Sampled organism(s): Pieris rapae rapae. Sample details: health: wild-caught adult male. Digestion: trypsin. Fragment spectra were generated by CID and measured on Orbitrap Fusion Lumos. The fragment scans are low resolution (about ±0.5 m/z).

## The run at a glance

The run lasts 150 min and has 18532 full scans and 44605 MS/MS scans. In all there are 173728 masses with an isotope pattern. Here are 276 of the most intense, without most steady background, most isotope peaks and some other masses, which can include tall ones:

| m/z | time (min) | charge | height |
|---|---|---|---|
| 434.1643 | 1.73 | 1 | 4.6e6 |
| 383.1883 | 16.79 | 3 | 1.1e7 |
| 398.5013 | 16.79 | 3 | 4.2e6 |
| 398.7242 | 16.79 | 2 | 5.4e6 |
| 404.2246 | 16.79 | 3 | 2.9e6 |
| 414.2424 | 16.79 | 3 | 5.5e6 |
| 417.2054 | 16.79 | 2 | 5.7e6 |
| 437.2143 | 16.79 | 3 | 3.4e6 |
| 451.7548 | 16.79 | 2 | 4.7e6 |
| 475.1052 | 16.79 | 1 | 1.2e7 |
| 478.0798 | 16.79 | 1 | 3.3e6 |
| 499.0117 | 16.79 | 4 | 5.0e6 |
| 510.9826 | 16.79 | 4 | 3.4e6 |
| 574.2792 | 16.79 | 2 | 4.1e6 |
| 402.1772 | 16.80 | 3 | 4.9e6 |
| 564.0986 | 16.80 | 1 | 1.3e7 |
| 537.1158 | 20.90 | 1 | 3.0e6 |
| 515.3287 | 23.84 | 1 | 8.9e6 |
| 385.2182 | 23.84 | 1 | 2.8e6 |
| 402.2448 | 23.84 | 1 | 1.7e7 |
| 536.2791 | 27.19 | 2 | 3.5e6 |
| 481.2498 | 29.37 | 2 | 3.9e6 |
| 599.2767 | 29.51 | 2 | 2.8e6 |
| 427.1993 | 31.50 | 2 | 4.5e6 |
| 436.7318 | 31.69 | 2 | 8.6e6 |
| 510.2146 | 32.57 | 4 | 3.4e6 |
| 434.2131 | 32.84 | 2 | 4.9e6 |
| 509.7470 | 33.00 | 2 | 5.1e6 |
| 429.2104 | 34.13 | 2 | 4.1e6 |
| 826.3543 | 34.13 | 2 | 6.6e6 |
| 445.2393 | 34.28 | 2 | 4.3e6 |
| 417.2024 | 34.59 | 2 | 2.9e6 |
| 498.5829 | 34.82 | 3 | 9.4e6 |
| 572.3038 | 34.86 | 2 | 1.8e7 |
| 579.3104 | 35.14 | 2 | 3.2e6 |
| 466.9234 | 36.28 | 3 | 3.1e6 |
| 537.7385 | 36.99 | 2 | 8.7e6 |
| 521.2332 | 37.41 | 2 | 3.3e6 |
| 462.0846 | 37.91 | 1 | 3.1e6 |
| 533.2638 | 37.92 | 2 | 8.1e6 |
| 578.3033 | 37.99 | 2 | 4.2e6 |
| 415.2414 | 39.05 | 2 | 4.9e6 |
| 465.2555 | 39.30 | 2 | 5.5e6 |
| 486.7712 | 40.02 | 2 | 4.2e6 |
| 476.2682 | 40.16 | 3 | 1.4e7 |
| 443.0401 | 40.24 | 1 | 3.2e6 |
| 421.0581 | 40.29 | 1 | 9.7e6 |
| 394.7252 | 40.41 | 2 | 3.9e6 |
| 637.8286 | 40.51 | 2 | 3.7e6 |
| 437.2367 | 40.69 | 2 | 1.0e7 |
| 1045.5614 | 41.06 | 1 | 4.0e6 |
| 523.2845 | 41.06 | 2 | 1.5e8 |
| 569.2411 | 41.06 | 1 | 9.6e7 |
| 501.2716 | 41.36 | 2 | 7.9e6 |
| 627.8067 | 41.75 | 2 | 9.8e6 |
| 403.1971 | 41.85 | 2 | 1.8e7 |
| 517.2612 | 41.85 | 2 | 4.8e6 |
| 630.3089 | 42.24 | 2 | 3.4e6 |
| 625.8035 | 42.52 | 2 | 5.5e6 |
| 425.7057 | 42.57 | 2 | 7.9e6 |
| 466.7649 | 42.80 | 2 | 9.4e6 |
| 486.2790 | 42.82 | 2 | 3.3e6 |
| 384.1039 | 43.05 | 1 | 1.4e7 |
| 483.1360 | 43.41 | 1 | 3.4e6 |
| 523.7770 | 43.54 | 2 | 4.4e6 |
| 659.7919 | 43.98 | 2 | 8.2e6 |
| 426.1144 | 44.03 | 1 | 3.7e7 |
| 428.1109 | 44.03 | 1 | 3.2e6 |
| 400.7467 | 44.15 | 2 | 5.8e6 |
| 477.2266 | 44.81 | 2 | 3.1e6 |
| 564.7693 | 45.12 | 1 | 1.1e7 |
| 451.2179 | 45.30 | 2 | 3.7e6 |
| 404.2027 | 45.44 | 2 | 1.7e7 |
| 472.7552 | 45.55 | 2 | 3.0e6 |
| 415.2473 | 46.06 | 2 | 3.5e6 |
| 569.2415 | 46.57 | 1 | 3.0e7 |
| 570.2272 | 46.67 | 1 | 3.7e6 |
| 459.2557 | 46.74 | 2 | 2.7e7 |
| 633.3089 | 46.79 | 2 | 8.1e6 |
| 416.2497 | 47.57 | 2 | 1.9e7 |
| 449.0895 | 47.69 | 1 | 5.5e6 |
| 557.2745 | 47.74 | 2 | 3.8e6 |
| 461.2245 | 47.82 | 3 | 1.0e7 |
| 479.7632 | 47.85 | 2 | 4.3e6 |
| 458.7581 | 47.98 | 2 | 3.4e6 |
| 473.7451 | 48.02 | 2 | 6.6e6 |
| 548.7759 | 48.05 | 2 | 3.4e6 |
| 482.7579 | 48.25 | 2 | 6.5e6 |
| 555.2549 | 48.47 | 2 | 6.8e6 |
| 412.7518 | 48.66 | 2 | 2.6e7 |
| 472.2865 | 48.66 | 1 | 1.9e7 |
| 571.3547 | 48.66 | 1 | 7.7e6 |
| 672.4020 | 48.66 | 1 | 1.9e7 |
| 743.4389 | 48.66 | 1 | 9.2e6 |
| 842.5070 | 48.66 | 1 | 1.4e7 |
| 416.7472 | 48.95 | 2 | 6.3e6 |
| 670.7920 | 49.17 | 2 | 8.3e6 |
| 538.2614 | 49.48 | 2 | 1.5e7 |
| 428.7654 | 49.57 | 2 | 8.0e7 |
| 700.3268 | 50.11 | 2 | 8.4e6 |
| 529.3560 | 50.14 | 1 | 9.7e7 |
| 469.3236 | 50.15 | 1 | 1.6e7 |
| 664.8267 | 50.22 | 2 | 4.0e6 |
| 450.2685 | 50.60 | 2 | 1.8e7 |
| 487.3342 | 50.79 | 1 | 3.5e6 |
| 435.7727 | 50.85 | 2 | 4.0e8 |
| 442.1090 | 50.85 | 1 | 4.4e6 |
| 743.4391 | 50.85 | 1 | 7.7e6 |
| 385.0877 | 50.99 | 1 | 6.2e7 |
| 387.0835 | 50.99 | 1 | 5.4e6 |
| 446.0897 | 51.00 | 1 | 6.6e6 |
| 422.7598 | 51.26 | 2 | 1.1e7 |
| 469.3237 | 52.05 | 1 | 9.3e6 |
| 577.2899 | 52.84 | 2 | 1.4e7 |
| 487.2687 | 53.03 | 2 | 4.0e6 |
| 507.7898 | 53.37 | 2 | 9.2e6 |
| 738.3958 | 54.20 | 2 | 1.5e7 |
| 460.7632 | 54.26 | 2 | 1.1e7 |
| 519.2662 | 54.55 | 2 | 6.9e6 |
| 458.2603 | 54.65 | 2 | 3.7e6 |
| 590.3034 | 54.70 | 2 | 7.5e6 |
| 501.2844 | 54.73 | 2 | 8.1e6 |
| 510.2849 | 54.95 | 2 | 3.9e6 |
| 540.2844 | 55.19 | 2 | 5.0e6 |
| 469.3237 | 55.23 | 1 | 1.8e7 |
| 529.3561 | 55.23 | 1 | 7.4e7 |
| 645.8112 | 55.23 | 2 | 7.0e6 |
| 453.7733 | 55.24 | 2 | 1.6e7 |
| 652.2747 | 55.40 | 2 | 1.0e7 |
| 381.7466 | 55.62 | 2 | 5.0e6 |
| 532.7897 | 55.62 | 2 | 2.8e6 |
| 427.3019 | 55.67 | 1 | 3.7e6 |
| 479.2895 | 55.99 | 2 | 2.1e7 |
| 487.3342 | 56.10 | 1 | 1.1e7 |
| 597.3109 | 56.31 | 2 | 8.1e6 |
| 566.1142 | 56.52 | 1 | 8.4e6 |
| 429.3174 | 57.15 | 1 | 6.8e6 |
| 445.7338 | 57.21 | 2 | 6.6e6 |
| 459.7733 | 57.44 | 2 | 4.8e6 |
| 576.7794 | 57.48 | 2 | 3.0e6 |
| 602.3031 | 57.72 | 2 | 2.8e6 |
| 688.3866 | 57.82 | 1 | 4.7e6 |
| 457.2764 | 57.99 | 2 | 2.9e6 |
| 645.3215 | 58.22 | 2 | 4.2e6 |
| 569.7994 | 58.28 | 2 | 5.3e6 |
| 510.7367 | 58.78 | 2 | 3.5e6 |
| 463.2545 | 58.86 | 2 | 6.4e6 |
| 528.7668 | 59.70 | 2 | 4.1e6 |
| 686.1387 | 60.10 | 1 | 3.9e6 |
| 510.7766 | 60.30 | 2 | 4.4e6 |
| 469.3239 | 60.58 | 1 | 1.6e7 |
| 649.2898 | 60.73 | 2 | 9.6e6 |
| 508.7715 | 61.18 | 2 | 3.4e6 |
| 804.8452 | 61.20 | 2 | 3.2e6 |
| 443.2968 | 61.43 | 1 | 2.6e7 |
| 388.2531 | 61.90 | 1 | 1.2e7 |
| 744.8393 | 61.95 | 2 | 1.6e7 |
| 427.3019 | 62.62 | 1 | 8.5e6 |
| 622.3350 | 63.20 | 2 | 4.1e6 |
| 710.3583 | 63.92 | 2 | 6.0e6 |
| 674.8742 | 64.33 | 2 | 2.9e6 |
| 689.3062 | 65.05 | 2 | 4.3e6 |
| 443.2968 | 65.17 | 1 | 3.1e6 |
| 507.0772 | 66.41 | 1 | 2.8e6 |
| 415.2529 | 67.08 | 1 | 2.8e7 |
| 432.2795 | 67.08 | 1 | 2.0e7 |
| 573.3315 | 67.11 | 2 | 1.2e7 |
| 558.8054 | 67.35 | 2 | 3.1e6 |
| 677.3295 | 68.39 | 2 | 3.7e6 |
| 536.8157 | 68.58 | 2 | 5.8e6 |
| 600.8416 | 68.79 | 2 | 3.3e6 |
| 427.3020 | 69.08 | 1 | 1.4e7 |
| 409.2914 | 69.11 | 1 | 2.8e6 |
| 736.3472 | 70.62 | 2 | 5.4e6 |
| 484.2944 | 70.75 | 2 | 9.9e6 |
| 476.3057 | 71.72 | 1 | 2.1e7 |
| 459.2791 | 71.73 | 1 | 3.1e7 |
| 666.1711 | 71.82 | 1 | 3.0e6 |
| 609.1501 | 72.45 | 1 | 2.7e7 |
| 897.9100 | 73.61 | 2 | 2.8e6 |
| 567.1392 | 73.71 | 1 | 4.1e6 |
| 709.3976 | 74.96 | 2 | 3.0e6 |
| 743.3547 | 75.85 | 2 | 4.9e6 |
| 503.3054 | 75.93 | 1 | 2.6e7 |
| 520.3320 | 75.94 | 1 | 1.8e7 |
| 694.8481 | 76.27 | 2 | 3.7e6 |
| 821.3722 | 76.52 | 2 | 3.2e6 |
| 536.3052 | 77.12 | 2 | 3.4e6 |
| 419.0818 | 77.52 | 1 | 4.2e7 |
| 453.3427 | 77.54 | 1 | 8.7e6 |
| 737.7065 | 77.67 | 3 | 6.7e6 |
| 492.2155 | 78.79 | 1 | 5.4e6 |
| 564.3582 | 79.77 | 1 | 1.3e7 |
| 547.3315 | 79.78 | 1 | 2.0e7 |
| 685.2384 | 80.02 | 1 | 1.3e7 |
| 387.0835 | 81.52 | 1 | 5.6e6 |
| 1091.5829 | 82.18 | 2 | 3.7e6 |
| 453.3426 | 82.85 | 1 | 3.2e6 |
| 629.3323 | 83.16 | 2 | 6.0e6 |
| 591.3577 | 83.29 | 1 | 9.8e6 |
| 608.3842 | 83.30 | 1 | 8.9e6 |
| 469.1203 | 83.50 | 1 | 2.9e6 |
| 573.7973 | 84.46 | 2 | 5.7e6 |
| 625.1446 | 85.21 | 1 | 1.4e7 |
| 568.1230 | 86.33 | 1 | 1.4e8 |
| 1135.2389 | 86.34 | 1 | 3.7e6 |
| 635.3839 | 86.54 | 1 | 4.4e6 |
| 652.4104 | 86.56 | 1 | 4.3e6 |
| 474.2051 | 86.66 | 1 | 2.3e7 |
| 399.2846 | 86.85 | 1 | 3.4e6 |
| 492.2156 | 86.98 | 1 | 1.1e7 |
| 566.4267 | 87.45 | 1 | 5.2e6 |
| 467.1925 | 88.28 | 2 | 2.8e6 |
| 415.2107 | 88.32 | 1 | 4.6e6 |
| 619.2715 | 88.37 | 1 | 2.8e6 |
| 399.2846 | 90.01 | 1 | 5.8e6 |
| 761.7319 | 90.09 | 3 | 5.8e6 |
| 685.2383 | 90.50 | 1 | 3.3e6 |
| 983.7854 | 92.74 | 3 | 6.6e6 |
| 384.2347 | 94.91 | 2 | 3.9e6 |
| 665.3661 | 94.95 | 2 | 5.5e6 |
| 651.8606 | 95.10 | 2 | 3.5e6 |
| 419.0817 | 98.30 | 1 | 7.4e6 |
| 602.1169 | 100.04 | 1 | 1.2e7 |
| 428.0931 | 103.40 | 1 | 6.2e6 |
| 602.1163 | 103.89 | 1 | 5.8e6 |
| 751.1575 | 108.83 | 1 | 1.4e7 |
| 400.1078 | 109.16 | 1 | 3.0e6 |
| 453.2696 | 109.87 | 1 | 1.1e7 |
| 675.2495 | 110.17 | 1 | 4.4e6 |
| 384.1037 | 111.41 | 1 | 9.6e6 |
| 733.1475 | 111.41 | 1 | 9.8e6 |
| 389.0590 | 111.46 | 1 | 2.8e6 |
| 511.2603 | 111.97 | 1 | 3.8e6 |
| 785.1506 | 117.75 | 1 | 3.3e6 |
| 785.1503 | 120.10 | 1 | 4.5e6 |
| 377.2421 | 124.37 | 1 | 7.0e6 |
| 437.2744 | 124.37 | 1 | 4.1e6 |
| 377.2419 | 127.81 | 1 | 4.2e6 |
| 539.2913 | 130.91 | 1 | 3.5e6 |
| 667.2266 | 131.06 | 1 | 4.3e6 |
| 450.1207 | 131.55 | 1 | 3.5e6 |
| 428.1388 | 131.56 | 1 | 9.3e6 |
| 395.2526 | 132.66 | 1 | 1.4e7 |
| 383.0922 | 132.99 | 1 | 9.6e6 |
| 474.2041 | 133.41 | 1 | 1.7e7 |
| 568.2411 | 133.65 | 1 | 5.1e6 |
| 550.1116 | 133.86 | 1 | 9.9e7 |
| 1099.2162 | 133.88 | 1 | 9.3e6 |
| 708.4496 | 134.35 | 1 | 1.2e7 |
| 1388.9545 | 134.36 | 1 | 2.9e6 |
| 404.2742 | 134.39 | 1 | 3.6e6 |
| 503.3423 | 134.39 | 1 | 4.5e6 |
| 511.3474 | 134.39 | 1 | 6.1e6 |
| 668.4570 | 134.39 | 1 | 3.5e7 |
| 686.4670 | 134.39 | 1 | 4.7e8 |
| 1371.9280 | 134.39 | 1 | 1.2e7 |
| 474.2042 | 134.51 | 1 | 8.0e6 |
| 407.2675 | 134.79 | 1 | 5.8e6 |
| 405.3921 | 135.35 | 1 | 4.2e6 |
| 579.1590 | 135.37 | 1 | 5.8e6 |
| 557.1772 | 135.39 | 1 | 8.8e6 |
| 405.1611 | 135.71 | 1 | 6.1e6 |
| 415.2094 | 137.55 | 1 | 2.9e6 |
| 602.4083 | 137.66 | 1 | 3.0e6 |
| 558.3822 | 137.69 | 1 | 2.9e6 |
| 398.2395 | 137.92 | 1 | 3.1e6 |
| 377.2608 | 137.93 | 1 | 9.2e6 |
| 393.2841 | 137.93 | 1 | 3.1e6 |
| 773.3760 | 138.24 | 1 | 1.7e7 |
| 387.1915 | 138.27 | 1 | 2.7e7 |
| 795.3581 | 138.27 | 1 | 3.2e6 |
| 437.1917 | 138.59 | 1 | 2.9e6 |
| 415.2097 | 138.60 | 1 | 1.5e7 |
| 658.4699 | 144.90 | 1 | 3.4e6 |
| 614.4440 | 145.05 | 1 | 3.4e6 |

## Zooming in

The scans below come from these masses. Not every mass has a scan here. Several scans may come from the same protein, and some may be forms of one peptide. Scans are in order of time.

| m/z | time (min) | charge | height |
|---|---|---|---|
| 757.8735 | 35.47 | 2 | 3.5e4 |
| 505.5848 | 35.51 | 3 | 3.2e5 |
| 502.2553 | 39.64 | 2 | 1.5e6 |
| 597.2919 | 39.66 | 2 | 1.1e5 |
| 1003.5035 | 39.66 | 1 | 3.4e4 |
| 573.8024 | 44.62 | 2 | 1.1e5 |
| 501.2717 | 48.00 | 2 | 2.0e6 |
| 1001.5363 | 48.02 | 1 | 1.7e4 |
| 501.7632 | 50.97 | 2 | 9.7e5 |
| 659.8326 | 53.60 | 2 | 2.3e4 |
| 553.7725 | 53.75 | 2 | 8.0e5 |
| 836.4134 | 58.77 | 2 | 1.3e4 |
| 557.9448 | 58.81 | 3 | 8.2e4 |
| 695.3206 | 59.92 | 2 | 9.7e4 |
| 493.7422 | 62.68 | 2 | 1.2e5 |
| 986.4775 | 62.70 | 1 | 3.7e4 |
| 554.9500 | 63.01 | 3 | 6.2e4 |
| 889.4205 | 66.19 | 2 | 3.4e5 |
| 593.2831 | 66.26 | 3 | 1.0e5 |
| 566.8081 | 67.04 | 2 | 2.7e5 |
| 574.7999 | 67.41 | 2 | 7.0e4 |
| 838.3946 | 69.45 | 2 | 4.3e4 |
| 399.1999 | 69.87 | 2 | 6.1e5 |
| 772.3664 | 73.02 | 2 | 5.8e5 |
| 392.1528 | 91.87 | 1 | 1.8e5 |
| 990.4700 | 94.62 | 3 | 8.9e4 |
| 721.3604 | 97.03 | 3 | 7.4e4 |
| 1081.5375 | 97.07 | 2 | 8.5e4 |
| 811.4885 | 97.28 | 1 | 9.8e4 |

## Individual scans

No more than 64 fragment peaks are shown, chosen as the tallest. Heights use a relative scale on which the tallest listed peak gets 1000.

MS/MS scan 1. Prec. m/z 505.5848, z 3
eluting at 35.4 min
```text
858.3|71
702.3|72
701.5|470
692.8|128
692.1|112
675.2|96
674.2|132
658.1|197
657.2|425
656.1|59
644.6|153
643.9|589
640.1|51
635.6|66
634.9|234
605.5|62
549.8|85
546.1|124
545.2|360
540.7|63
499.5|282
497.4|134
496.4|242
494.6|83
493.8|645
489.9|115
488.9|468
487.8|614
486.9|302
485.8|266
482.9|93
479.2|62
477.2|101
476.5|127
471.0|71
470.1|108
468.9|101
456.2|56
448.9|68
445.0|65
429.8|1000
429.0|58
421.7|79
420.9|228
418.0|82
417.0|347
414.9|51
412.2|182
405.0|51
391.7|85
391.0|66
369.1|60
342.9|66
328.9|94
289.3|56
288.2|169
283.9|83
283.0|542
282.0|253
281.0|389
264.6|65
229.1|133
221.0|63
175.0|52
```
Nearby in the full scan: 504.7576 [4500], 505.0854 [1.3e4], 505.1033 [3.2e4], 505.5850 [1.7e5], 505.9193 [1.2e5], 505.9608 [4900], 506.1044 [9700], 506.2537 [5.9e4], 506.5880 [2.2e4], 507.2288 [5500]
Plausible peptides:
  LDNKGEPSEQELR - 99%
Fragment annotation:
- y(1), 175.0
- y(2), 288.2
- y(3), 417.0
- y(4), 545.2
- y(5), 674.2
- y(7), 858.3
- y(7)²⁺, 429.8
- y(10)³⁺, 391.7
- y(11)²⁺, 643.9
- y(12)²⁺, 701.5
- b(2), 229.1
- b(3), 342.9
- b(6), 657.2
- b(9)²⁺, 485.8
- b(10)²⁺, 549.8
- b(8)-H2O²⁺, 412.2
- b(10)-H2O²⁺, 540.7
- p-H2O³⁺, 499.5
- y(3)+i, 418.0
- y(4)+i, 546.1
- b(6)+i, 658.1

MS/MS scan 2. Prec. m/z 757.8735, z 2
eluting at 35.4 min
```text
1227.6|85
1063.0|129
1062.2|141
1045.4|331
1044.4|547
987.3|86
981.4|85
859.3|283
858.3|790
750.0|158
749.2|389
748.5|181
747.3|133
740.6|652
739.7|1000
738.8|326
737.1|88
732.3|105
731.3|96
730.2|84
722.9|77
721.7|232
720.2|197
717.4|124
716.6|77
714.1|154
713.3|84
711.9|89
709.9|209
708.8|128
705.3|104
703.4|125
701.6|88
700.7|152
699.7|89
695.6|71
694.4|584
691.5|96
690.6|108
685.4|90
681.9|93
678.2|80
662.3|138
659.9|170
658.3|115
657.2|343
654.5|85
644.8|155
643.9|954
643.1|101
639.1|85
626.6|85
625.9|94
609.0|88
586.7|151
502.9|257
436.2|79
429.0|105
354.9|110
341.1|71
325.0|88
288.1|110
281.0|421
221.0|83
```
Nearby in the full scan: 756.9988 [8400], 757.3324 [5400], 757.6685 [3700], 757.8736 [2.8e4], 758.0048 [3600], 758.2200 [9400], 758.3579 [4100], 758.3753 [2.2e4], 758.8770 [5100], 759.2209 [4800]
The same neutral mass as scan 1, in a different charge state and at about the same time. Recurring here: scan 1's b(6), y(2), y(7) and y(11)²⁺.
Plausible peptides:
  LDNKGEPSEQELR - 99%
Fragment annotation:
- y(2), 288.1
- y(7), 858.3
- y(8), 987.3
- y(9), 1044.4
- y(10)²⁺, 586.7
- y(11)²⁺, 643.9
- b(6), 657.2
- b(11), 1227.6
- b(3)-H2O, 325.0
- p-H2O²⁺, 749.2
- b(6)+i, 658.3
- y(7)+i, 859.3
- y(9)+i, 1045.4

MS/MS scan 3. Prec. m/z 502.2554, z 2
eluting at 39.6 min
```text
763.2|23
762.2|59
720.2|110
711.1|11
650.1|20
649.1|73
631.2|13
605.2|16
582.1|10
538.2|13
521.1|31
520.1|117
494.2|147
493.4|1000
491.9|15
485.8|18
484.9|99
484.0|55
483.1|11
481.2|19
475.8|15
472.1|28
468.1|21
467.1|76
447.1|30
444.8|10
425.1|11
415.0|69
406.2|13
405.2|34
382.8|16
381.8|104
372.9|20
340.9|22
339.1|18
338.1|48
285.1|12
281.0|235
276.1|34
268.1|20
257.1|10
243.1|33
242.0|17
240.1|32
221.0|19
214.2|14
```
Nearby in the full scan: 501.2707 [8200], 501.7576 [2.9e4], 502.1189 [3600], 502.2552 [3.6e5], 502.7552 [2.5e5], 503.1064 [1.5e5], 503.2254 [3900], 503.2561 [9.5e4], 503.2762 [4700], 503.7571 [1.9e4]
Plausible peptides:
  QILEDETR - 99%
Fragment annotation:
- y(2), 276.1
- y(3), 405.2
- y(4), 520.1
- y(5), 649.1
- y(6), 762.2
- y(6)²⁺, 381.8
- b(3)-NH3, 338.1
- b(4)-NH3, 467.1
- p-H2O²⁺, 493.4
- y(3)+i, 406.2
- b(4)-NH3+i, 468.1
- y(4)+i, 521.1
- y(5)+i, 650.1
- y(6)+i, 763.2

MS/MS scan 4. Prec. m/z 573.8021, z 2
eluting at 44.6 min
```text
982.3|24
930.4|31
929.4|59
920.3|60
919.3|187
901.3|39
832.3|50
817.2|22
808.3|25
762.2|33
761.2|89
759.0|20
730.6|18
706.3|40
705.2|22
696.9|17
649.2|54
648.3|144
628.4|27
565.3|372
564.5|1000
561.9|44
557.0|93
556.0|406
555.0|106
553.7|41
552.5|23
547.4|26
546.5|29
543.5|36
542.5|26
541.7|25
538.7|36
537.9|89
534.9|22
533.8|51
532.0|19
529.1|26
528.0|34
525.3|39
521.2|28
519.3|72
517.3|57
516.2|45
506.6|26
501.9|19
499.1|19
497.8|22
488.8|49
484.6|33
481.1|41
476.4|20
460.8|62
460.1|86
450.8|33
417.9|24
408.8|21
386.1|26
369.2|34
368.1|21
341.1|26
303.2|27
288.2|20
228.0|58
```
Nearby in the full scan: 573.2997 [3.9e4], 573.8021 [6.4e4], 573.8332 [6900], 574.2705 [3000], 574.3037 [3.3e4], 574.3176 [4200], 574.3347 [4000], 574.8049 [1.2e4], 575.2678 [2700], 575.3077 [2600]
Plausible peptides:
  LNSALESDAVK - 99%
Fragment annotation:
- y(6), 648.3
- y(7), 761.2
- y(8), 832.3
- y(9), 919.3
- y(9)²⁺, 460.1
- b(4), 386.1
- b(5), 499.1
- b(6), 628.4
- b(4)-H2O, 368.1
- b(4)-NH3, 369.2
- b(5)-H2O, 481.1
- p-H2O²⁺, 564.5
- y(6)+i, 649.2
- y(7)+i, 762.2
- y(9)+i, 920.3

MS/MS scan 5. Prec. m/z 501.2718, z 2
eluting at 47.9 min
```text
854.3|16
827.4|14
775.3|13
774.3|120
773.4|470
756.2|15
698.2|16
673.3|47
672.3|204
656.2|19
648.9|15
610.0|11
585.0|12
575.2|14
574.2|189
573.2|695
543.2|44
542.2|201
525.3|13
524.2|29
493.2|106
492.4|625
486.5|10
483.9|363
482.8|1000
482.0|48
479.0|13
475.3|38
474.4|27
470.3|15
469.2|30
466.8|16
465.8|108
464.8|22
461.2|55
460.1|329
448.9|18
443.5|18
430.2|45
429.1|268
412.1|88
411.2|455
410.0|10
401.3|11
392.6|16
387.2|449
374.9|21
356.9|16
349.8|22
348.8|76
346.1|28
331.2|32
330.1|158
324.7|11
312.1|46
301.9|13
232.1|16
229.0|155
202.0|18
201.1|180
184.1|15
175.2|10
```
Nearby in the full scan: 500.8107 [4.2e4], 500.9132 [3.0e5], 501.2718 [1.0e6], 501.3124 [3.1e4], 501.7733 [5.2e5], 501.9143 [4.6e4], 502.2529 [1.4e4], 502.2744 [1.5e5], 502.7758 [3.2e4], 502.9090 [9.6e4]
Plausible peptides:
  DITVINNGR - 99%
Fragment annotation:
- y(3), 346.1
- y(4), 460.1
- y(5), 573.2
- y(6), 672.3
- y(7), 773.4
- y(7)²⁺, 387.2
- b(2), 229.0
- b(3), 330.1
- b(4), 429.1
- b(5), 542.2
- b(3)-H2O, 312.1
- b(4)-H2O, 411.2
- b(5)-H2O, 524.2
- a(2), 201.1
- p-H2O²⁺, 492.4
- b(4)-H2O+i, 412.1
- b(4)+i, 430.2
- y(4)+i, 461.2
- b(5)-H2O+i, 525.3
- b(5)+i, 543.2
- y(5)+i, 574.2
- y(6)+i, 673.3
- y(7)+i, 774.3

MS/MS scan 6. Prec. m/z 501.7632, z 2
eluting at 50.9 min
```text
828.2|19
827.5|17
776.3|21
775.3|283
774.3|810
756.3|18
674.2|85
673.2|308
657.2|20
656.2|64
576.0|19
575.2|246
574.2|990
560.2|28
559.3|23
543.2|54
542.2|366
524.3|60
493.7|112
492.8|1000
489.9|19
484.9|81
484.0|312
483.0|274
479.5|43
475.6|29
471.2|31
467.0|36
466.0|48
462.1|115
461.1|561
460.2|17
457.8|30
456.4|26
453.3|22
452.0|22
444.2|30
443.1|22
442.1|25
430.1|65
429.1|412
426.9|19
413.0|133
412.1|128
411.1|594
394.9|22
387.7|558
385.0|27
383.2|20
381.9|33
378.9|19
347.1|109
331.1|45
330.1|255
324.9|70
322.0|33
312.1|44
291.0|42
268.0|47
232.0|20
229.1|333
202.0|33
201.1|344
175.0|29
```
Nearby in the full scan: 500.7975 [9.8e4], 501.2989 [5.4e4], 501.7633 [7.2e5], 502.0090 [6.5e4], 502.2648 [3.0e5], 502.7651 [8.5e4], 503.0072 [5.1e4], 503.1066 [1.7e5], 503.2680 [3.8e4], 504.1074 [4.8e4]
Compared with scan 5, this peptide measures about 0.98 Da heavier. The peaks in common include scan 5's b(2), b(3), b(4) and b(5).
Plausible peptides:
  DITVINN[+0.9840]GR - 90%
  DITVIN[+0.9840]NGR - 5%
Positional isomers that this scan does not fully resolve.
Fragment annotation for the first candidate:
- y(1), 175.0
- y(2), 232.0
- y(3), 347.1
- y(4), 461.1
- y(5), 574.2
- y(6), 673.2
- y(7), 774.3
- y(7)²⁺, 387.7
- b(2), 229.1
- b(3), 330.1
- b(4), 429.1
- b(5), 542.2
- y(7)-H2O, 756.3
- b(3)-H2O, 312.1
- b(4)-H2O, 411.1
- b(5)-H2O, 524.3
- a(2), 201.1
- p-H2O²⁺, 492.8
- b(4)-H2O+i, 412.1
- b(4)+i, 430.1
- y(4)+i, 462.1
- b(5)+i, 543.2
- y(5)+i, 575.2
- y(6)+i, 674.2
- y(7)+i, 775.3

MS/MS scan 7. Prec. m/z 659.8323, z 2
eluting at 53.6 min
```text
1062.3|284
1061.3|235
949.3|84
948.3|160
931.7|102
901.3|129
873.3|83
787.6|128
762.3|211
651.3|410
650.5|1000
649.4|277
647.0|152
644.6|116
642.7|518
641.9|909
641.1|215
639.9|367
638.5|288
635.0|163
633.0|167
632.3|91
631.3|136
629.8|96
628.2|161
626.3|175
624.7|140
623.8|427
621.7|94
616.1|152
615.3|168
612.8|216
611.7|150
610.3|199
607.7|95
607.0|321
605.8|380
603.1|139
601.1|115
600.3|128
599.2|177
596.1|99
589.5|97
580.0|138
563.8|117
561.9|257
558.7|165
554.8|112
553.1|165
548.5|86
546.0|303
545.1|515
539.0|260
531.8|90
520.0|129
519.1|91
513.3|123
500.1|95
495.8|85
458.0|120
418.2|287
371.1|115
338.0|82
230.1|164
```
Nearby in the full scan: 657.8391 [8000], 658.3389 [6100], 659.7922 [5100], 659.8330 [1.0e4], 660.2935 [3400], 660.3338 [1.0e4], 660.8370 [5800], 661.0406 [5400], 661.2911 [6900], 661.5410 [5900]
Plausible peptides:
  [+57.0215]-SLLSVNETDQR - 35%
Fragment annotation:
- y(3), 418.2
- y(4), 519.1
- y(6), 762.3
- y(8), 948.3
- b(3), 371.1
- b(8), 901.3
- a(2), 230.1
- p-H2O²⁺, 650.5
- y(8)+i, 949.3

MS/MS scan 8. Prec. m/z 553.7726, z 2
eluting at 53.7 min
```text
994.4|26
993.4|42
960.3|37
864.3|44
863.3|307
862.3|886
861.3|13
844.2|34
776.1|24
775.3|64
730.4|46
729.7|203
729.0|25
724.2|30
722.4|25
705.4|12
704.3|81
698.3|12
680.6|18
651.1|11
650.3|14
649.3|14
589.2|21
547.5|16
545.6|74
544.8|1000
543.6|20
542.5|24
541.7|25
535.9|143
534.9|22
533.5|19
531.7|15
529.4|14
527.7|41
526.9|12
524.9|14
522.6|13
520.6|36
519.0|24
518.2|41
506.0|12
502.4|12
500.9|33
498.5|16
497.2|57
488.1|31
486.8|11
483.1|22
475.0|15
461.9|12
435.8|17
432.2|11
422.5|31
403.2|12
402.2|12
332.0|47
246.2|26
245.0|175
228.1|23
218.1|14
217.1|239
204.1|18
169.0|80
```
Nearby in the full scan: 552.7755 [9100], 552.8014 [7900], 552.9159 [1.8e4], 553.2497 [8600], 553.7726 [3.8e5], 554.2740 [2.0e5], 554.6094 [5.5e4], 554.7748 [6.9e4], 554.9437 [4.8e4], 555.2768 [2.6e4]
Plausible peptides:
  LMSADDDLVK - 99%
Fragment annotation:
- y(5), 589.2
- y(6), 704.3
- y(7), 775.3
- y(8), 862.3
- y(9), 993.4
- y(9)²⁺, 497.2
- b(2), 245.0
- b(3), 332.0
- b(5), 518.2
- b(9), 960.3
- y(2)-H2O, 228.1
- a(2), 217.1
- p-H2O²⁺, 544.8
- y(6)+i, 705.4
- y(7)+i, 776.1
- y(8)+i, 863.3
- y(9)+i, 994.4

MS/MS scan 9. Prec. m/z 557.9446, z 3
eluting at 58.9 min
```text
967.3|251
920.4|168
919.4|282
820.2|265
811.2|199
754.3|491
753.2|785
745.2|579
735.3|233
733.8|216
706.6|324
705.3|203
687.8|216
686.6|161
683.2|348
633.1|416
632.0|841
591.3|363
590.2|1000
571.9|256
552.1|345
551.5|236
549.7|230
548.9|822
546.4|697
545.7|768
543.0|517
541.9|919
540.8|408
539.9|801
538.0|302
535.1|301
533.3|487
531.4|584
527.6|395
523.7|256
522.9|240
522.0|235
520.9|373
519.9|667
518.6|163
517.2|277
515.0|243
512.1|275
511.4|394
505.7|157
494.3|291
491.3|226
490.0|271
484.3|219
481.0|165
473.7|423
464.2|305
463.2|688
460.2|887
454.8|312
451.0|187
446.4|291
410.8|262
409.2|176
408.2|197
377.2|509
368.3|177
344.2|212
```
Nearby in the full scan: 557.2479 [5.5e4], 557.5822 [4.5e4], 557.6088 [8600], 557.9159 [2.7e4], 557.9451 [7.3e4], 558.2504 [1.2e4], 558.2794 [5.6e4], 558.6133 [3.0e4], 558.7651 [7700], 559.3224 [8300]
Plausible peptides:
  KDFQSVDVYGTDLGK - 90%
Fragment annotation:
- y(5), 533.3
- y(6), 590.2
- y(7), 753.2
- y(7)²⁺, 377.2
- y(9), 967.3
- y(9)²⁺, 484.3
- b(6), 705.3
- b(7), 820.2
- b(7)²⁺, 410.8
- b(8), 919.4
- b(8)²⁺, 460.2
- b(9)²⁺, 541.9
- b(13)²⁺ or y(7)-H2O, 735.3
- p-H2O³⁺, 552.1
- y(6)+i, 591.3
- y(7)+i, 754.3
- b(8)+i, 920.4

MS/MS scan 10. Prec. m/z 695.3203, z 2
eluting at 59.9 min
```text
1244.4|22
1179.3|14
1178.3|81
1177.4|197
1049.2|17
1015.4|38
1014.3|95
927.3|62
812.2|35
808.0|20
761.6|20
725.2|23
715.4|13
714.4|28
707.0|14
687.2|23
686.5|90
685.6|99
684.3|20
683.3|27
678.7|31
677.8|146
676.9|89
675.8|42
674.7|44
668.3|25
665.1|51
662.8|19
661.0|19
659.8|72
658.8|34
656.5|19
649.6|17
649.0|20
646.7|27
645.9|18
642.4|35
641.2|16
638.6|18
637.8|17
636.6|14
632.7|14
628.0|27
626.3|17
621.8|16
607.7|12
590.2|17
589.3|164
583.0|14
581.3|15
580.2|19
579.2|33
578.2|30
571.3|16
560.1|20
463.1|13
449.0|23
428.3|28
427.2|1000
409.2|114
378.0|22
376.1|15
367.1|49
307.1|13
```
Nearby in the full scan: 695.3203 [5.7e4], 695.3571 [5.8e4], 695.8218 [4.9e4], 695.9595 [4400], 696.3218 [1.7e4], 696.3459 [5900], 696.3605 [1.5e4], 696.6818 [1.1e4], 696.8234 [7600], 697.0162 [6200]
Plausible peptides:
  LVYSDFSEAAC[+57.0215]K - 99%
Fragment annotation:
- y(3), 378.0
- y(4), 449.0
- y(6), 665.1
- y(8), 927.3
- y(9), 1014.3
- y(10), 1177.4
- y(10)²⁺, 589.3
- b(6), 725.2
- y(9)+i, 1015.4
- y(10)+i, 1178.3

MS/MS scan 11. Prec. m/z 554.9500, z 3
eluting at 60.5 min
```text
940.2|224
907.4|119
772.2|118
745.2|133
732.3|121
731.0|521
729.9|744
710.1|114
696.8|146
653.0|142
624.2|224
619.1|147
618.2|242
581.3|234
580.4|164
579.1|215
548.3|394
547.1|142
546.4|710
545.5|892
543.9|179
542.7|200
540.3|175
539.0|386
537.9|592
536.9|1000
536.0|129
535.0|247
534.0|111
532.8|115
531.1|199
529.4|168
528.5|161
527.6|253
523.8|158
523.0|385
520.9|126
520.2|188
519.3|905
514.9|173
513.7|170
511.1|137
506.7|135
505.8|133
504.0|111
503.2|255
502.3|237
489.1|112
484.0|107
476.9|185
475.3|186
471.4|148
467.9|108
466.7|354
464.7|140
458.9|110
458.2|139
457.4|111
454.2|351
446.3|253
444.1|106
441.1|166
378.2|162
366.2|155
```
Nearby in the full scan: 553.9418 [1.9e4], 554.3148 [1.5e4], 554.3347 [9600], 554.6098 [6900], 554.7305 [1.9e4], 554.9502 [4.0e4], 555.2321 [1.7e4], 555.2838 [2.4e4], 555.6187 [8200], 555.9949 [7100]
Plausible peptides:
  FRNPSGLC[+57.0215]LDSLQR - 99%
Fragment annotation:
- y(4), 503.2
- y(5), 618.2
- y(7)²⁺, 446.3
- y(9)²⁺, 531.1
- b(7), 772.2
- b(8)²⁺, 466.7
- b(11)²⁺, 624.2
- y(4)+i, 504.0

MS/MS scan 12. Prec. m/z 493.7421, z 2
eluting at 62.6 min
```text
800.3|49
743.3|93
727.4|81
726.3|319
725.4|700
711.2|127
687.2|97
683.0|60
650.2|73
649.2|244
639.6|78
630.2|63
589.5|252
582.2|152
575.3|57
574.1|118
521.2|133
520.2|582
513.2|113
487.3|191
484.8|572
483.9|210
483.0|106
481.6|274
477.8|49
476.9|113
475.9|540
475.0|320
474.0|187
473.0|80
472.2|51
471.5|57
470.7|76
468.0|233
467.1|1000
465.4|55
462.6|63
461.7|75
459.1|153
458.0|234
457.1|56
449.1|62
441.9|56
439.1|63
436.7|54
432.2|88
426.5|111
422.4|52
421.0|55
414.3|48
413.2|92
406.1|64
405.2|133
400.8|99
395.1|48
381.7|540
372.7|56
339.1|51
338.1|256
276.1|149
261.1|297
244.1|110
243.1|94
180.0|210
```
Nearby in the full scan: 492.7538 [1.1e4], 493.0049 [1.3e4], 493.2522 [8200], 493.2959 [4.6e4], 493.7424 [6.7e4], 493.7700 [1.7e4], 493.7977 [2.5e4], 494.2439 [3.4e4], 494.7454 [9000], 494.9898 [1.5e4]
Compared with scan 3, this peptide measures about 17.03 Da lighter. Recurring here: scan 3's y(2), y(3), y(4), y(5) and y(6)²⁺.
Plausible peptides:
  [-17.0265]-QILEDETR - 90%
Fragment annotation:
- y(2), 276.1
- y(3), 405.2
- y(4), 520.2
- y(5), 649.2
- y(6)²⁺, 381.7
- b(3), 338.1
- b(4), 467.1
- b(5), 582.2
- b(6), 711.2
- b(4)-H2O, 449.1
- a(4), 439.1
- p-H2O²⁺, 484.8
- b(4)+i, 468.0
- y(4)+i, 521.2
- y(5)+i, 650.2

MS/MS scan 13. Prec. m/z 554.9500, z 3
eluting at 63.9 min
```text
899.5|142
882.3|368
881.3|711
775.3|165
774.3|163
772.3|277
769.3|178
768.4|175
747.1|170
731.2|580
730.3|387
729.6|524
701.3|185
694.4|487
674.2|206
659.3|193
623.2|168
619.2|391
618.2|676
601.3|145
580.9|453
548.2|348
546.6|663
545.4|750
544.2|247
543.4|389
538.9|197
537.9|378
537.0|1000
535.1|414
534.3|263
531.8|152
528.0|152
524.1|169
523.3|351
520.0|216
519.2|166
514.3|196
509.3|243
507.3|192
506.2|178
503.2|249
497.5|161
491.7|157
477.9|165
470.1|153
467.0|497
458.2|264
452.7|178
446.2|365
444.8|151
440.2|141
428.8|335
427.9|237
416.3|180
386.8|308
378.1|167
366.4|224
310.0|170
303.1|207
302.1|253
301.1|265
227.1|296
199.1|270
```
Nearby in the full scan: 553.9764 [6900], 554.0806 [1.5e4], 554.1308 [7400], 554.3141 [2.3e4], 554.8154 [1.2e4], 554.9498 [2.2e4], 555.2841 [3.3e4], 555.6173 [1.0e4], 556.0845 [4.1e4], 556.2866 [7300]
The same precursor as scan 11, but 3 min later. The peaks in common include that scan's b(7), b(8)²⁺, y(4), y(5) and y(7)²⁺.
Plausible peptides:
  FRNPSGLC[+57.0215]LDSLQR - 99%
Fragment annotation:
- y(3), 416.3
- y(4), 503.2
- y(5), 618.2
- y(6), 731.2
- y(7)²⁺, 446.2
- y(11)²⁺, 623.2
- b(6), 659.3
- b(7), 772.3
- b(7)²⁺, 386.8
- b(8)²⁺, 467.0
- b(9)²⁺, 523.3
- b(10)²⁺, 580.9

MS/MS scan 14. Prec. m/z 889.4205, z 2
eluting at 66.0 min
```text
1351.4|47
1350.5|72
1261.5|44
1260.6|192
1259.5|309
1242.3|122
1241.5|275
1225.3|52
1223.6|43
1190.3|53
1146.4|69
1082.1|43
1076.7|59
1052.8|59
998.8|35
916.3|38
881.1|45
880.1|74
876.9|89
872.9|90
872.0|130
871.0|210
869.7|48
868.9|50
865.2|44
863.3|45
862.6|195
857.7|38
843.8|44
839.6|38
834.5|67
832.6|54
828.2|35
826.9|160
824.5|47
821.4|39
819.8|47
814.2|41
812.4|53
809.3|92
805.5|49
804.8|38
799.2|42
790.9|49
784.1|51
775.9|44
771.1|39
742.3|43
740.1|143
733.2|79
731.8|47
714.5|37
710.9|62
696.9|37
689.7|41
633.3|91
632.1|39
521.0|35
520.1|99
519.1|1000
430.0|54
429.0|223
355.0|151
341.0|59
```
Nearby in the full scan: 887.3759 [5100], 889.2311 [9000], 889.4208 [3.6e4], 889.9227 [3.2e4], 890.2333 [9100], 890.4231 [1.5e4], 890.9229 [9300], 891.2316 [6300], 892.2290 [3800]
Plausible peptides:
  IWQC[+57.0215]GGTLETIPC[+57.0215]SR - 99%
Fragment annotation:
- y(4), 519.1
- y(5), 632.1
- y(6), 733.2
- y(12), 1350.5
- y(13)²⁺, 740.1
- b(8), 916.3
- b(10), 1146.4
- b(11), 1259.5
- b(11)-H2O, 1241.5
- y(4)+i, 520.1
- b(11)-H2O+i, 1242.3
- b(11)+i, 1260.6
- y(12)+i, 1351.4

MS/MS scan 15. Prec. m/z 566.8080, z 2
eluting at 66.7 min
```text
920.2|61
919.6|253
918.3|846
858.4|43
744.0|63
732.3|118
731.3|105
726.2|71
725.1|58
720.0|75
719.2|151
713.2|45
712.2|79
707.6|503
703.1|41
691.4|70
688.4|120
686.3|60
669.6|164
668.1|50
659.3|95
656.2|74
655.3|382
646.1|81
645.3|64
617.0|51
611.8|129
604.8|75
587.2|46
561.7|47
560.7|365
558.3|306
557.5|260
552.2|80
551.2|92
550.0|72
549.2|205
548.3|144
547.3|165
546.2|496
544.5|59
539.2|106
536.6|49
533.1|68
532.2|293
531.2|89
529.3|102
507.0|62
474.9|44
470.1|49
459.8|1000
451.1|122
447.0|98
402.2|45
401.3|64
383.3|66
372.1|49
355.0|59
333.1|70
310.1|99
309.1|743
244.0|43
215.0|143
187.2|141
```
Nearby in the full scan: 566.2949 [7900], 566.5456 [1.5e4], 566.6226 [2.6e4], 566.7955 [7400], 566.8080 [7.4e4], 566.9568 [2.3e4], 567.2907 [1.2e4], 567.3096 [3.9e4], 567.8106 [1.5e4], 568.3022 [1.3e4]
Plausible peptides:
  TIWSVVNSAR - 99%
Fragment annotation:
- y(3), 333.1
- y(4), 447.0
- y(5), 546.2
- y(6), 645.3
- y(7), 732.3
- y(8), 918.3
- y(8)²⁺, 459.8
- b(2), 215.0
- b(3), 401.3
- b(5), 587.2
- b(6), 686.3
- b(4)-H2O, 470.1
- b(6)-H2O, 668.1
- a(2), 187.2
- p-H2O²⁺, 557.5
- y(5)+i, 547.3

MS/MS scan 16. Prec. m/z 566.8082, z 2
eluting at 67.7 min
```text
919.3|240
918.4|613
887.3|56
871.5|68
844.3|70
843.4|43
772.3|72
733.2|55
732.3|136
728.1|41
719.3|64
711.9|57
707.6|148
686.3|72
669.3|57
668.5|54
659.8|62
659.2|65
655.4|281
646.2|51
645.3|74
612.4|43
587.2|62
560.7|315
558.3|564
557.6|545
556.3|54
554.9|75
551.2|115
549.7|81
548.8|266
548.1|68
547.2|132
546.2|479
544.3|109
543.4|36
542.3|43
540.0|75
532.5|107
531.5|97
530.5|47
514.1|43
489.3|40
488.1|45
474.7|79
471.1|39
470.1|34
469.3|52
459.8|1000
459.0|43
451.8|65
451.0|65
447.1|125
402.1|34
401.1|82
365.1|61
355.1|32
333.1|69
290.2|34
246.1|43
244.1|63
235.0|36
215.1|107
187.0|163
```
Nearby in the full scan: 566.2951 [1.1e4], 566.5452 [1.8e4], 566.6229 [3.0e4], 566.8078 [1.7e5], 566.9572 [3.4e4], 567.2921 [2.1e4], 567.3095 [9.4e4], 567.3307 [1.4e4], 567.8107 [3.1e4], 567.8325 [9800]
The same precursor as scan 15. The peaks in common include that scan's b(6), y(3), y(4), y(5), y(6), y(7), y(8) and y(8)²⁺.
Plausible peptides:
  TIWSVVNSAR - 99%
Fragment annotation:
- y(2), 246.1
- y(3), 333.1
- y(4), 447.1
- y(5), 546.2
- y(6), 645.3
- y(7), 732.3
- y(8), 918.4
- y(8)²⁺, 459.8
- b(2), 215.1
- b(3), 401.1
- b(4), 488.1
- b(5), 587.2
- b(6), 686.3
- b(8), 887.3
- a(2), 187.0
- a(7), 772.3
- p-H2O²⁺, 557.6
- y(5)+i, 547.2
- y(7)+i, 733.2
- y(8)+i, 919.3

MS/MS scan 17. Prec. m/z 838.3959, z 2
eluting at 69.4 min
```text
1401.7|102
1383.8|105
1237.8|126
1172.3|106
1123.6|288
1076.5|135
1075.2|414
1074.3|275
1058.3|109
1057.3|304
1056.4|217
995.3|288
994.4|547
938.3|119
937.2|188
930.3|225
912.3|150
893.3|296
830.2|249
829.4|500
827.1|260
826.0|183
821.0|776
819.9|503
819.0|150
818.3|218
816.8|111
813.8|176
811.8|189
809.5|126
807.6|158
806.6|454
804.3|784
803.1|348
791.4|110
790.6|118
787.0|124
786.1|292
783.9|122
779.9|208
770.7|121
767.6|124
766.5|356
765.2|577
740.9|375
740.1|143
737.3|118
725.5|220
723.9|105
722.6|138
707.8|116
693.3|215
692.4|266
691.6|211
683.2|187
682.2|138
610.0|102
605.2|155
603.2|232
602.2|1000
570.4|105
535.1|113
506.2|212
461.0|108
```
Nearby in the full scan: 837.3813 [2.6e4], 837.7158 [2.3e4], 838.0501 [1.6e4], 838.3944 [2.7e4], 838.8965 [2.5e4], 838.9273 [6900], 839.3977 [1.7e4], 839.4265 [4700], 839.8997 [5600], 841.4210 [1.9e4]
Plausible peptides:
  EYFIEGTAYPVGDSK - 90%
Fragment annotation:
- y(6), 602.2
- y(7), 765.2
- y(9), 937.2
- y(10), 994.4
- y(11), 1123.6
- y(13)²⁺, 692.4
- b(5), 682.2
- b(9), 1074.3
- y(8)-H2O, 818.3
- b(4)-H2O, 535.1
- b(8)-H2O, 893.3
- b(9)-H2O, 1056.4
- p-H2O²⁺, 829.4
- y(6)+i, 603.2
- y(9)+i, 938.3
- y(10)+i, 995.3

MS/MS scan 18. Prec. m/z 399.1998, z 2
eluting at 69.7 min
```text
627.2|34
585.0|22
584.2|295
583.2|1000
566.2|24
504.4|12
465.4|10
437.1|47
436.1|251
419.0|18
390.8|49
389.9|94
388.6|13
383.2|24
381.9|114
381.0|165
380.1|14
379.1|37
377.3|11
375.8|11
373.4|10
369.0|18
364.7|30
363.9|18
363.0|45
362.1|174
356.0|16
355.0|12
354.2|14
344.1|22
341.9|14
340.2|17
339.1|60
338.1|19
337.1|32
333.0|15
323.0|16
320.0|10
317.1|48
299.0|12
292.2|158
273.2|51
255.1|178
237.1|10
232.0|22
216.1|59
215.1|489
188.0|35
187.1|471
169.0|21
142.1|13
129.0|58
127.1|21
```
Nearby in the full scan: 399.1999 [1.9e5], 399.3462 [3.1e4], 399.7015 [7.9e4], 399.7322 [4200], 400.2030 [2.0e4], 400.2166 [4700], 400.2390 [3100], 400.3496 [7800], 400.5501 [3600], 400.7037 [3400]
Plausible peptides:
  DVFGFGR - 75%
Fragment annotation:
- y(2), 232.0
- y(3), 379.1
- y(4), 436.1
- y(5), 583.2
- y(5)²⁺, 292.2
- b(2), 215.1
- b(3), 362.1
- b(3)-H2O, 344.1
- a(2), 187.1
- p-H2O²⁺, 389.9
- b(3)+i, 363.0
- y(3)+i, 380.1
- y(4)+i, 437.1
- y(5)+i, 584.2

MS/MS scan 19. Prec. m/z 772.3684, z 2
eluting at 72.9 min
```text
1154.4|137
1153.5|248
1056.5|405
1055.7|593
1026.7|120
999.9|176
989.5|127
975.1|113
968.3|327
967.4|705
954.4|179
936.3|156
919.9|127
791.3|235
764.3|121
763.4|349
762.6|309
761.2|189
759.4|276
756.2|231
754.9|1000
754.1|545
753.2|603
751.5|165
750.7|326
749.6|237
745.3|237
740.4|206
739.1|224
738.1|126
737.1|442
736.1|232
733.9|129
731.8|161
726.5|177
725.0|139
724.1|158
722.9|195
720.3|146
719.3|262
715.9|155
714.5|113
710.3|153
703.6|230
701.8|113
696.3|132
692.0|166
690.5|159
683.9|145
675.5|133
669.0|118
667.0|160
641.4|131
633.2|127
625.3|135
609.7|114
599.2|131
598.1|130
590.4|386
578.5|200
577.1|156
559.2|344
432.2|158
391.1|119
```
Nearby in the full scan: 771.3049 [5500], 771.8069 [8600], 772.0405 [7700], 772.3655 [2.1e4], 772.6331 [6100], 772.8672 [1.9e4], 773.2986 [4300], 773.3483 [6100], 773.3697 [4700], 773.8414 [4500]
Against scan 9, the neutral mass is about 128.09 Da lighter. Shared peaks include that scan's y(6), y(7) and y(9). Shifted by that mass: scan 9's b(8) to 791.3 (b(7) here).
Plausible peptides:
  DFQSVDVYGTDLGK - 80%
Fragment annotation:
- y(4), 432.2
- y(6), 590.4
- y(7), 753.2
- y(9), 967.4
- y(11), 1153.5
- y(12)²⁺, 641.4
- b(3), 391.1
- b(7), 791.3
- b(8), 954.4
- b(5)-H2O, 559.2
- b(8)-H2O, 936.3
- p-H2O²⁺, 763.4
- y(9)+i, 968.3
- y(11)+i, 1154.4

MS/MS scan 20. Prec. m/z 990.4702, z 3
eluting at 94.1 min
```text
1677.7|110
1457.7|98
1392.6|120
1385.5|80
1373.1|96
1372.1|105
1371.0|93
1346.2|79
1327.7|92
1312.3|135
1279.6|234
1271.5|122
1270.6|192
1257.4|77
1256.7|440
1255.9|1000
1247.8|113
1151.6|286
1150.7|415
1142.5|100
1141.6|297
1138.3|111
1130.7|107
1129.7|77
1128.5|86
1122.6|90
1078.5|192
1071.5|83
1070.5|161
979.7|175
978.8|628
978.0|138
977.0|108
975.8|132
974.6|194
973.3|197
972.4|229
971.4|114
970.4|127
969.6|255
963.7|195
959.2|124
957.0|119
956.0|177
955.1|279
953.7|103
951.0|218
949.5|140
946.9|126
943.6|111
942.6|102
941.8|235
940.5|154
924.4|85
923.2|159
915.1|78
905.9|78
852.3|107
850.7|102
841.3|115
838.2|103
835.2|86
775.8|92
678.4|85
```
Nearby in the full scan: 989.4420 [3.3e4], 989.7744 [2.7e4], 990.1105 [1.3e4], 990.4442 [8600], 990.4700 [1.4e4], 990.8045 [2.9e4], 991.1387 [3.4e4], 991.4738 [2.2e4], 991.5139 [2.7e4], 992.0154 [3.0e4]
Plausible peptides:
  EGEGSPLGSYPC[+57.0215]HNTLEATQYFALSLK - 99%
Fragment annotation:
- y(6), 678.4
- y(8), 969.6
- y(9), 1070.5
- y(10), 1141.6
- y(11), 1270.6
- y(18)²⁺, 1078.5
- y(20)²⁺, 1150.7
- y(24)²⁺, 1327.7
- y(25)²⁺, 1392.6
- b(16)²⁺, 850.7
- b(17)²⁺, 915.1
- b(24)²⁺, 1312.3
- b(17)-H2O²⁺, 905.9
- y(7) or b(16)-H2O²⁺, 841.3
- y(22)²⁺ or b(23)²⁺, 1255.9
- y(9)+i, 1071.5
- y(10)+i, 1142.5
- y(11)+i, 1271.5

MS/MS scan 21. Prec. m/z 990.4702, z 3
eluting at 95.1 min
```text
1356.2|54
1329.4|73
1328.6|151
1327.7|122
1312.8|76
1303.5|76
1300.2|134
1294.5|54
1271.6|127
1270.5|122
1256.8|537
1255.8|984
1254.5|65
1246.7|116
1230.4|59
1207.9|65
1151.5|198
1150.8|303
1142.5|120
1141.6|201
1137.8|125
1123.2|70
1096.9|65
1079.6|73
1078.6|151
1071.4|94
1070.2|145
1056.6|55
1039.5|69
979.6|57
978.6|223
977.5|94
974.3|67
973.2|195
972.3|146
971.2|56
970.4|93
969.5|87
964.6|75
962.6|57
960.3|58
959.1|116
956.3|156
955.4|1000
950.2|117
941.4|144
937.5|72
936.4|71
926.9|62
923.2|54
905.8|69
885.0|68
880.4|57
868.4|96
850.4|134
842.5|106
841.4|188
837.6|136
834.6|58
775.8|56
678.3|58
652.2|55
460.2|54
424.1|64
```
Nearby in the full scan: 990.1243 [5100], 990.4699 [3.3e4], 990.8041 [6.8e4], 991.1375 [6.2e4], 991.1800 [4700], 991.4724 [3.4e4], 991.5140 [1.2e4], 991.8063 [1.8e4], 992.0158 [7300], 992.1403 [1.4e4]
The same precursor as scan 20. Recurring here: scan 20's b(16)²⁺, y(6), y(8), y(10), y(11), y(18)²⁺, y(20)²⁺ and y(24)²⁺.
Plausible peptides:
  EGEGSPLGSYPC[+57.0215]HNTLEATQYFALSLK - 99%
Fragment annotation:
- y(6), 678.3
- y(7), 841.4
- y(8), 969.5
- y(10), 1141.6
- y(11), 1270.5
- y(15)²⁺, 868.4
- y(18)²⁺, 1078.6
- y(20)²⁺, 1150.8
- y(22)³⁺, 837.6
- y(24)²⁺, 1327.7
- b(10), 977.5
- b(16)²⁺, 850.4
- b(18)²⁺, 950.2
- b(7)-H2O, 652.2
- b(10)-H2O, 959.1
- b(18)-H2O²⁺ or y(26)-H2O³⁺, 941.4
- y(9) or y(18)-NH3²⁺, 1070.2
- y(22)²⁺ or b(23)²⁺, 1255.8
- y(7)+i, 842.5
- b(10)-H2O+i, 960.3
- y(10)+i, 1142.5

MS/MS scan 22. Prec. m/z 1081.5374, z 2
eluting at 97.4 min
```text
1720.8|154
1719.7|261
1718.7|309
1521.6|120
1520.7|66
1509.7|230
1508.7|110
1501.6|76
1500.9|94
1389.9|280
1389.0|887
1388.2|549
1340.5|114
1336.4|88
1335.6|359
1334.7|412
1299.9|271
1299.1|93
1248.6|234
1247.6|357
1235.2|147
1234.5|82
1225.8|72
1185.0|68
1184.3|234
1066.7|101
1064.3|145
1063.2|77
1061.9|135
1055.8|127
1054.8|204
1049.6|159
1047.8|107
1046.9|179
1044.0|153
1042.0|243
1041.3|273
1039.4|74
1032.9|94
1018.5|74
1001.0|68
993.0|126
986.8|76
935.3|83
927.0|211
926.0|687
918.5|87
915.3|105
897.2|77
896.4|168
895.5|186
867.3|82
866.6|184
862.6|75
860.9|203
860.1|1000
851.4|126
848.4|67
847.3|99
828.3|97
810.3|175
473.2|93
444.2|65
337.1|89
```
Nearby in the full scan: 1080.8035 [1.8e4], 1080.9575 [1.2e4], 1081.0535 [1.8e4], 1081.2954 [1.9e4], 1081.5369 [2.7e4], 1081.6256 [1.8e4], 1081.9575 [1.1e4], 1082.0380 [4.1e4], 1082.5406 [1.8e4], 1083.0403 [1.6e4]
Plausible peptides:
  GSDIAPTWSPTMAGGLFAINR - 90%
Fragment annotation:
- y(4), 473.2
- y(8), 847.3
- y(9), 918.5
- y(10), 1049.6
- y(12), 1247.6
- y(13), 1334.7
- y(14), 1520.7
- y(16), 1718.7
- y(16)²⁺, 860.1
- y(17)²⁺, 895.5
- b(5), 444.2
- b(8), 828.3
- b(9), 915.3
- b(8)-H2O, 810.3
- y(8)+i, 848.4
- y(12)+i, 1248.6
- y(13)+i, 1335.6
- y(16)+i, 1719.7

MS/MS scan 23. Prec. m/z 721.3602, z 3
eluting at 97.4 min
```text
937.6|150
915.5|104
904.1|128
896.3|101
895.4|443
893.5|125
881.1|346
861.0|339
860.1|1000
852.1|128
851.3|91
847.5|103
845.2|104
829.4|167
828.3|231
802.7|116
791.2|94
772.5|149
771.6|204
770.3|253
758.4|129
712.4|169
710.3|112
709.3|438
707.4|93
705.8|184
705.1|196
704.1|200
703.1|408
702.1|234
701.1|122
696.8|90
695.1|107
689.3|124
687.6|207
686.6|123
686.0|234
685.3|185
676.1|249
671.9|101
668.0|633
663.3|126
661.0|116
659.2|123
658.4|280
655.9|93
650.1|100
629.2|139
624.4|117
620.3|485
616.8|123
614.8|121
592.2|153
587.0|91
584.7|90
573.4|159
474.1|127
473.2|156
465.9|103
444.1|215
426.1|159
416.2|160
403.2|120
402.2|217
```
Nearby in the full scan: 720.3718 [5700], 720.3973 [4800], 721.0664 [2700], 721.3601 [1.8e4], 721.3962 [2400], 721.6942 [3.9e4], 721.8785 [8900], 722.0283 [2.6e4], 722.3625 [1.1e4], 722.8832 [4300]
The same neutral mass as scan 22, at another charge and at about the same time. Recurring here: that scan's b(5), b(8), y(4), y(8), y(16)²⁺ and y(17)²⁺.
Plausible peptides:
  GSDIAPTWSPTMAGGLFAINR - 90%
Fragment annotation:
- y(3), 402.2
- y(4), 473.2
- y(5), 620.3
- y(8), 847.5
- y(12)²⁺, 624.4
- y(13)²⁺, 668.0
- y(16)²⁺, 860.1
- y(17)²⁺, 895.4
- b(5), 444.1
- b(8), 828.3
- b(13)²⁺, 658.4
- b(18)²⁺, 881.1
- b(19)²⁺, 937.6

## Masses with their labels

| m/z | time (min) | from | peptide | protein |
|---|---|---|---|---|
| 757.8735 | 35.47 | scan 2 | LDNKGEPSEQELR | Ricin B lectin domain-containing protein (A0A9P0THT1) |
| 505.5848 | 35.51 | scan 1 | LDNKGEPSEQELR | Ricin B lectin domain-containing protein (A0A9P0THT1) |
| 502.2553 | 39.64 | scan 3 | QILEDETR | Ricin B lectin domain-containing protein (A0A9P0THT1) |
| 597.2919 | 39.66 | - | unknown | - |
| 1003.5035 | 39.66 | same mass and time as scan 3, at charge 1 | QILEDETR | Ricin B lectin domain-containing protein (A0A9P0THT1) |
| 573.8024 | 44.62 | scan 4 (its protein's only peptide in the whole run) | LNSALESDAVK | Serpin domain-containing protein (A0A9P0T8E6) (rests on one peptide) |
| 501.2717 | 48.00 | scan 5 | DITVINNGR | Ricin B lectin domain-containing protein (A0A9P0THT1) |
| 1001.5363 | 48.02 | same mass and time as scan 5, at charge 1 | DITVINNGR | Ricin B lectin domain-containing protein (A0A9P0THT1) |
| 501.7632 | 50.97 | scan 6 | DITVINN[+0.9840]GR (site uncertain) | Ricin B lectin domain-containing protein (A0A9P0THT1) |
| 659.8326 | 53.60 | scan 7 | [+57.0215]-SLLSVNETDQR (only a guess) | Ricin B lectin domain-containing protein (A0A9P0THT1), if the peptide is right |
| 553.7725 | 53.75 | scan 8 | LMSADDDLVK | Ricin B lectin domain-containing protein (A0A9P0THT1) |
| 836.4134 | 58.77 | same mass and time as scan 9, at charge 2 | KDFQSVDVYGTDLGK | Ricin B lectin domain-containing protein (A0A9P0THT1) |
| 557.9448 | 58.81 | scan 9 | KDFQSVDVYGTDLGK | Ricin B lectin domain-containing protein (A0A9P0THT1) |
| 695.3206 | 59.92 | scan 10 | LVYSDFSEAAC[+57.0215]K | Bilin-binding protein (F0UYI4) |
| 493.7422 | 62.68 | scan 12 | [-17.0265]-QILEDETR | Ricin B lectin domain-containing protein (A0A9P0THT1) |
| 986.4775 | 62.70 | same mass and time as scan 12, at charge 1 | [-17.0265]-QILEDETR | Ricin B lectin domain-containing protein (A0A9P0THT1) |
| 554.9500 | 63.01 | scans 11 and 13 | FRNPSGLC[+57.0215]LDSLQR | Ricin B lectin domain-containing protein (A0A9P0THT1) |
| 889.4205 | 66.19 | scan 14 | IWQC[+57.0215]GGTLETIPC[+57.0215]SR | Ricin B lectin domain-containing protein (A0A9P0THT1) |
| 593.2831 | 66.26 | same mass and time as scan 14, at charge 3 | IWQC[+57.0215]GGTLETIPC[+57.0215]SR | Ricin B lectin domain-containing protein (A0A9P0THT1) |
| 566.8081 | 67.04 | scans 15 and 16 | TIWSVVNSAR | Ricin B lectin domain-containing protein (A0A9P0THT1) |
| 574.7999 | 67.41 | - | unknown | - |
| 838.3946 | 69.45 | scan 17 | EYFIEGTAYPVGDSK | Bilin-binding protein (F0UYI4) |
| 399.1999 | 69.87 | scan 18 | DVFGFGR (uncertain) | Ricin B lectin domain-containing protein (A0A9P0THT1), if the peptide is right |
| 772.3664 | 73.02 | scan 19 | DFQSVDVYGTDLGK (uncertain) | Ricin B lectin domain-containing protein (A0A9P0THT1), if the peptide is right |
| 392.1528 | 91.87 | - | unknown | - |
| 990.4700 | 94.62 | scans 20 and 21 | EGEGSPLGSYPC[+57.0215]HNTLEATQYFALSLK | Ricin B lectin domain-containing protein (A0A9P0THT1) |
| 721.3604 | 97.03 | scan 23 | GSDIAPTWSPTMAGGLFAINR | Ricin B lectin domain-containing protein (A0A9P0THT1) |
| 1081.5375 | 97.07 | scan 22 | GSDIAPTWSPTMAGGLFAINR | Ricin B lectin domain-containing protein (A0A9P0THT1) |
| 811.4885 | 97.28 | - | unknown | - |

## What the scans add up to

- Scans 1, 2, 3, 5, 6, 8, 9, 11, 12, 13, 14, 15, 16, 20, 21, 22 and 23: 10 peptides of Ricin B lectin domain-containing protein (PIBRA_LOCUS8403, A0A9P0THT1, Pieris brassicae). These scans cover residues 51-58, 140-149, 411-431, 458-472, 566-606, 701-713, 794-802, 960-974 and 1018-1027 of its 1114 residues. Scans 7, 18 and 19 may belong here too.
- Scans 10 and 17: 2 peptides of Bilin-binding protein (F0UYI4, Pieris rapae). These scans cover residues 81-95 and 175-186 of its 189 residues.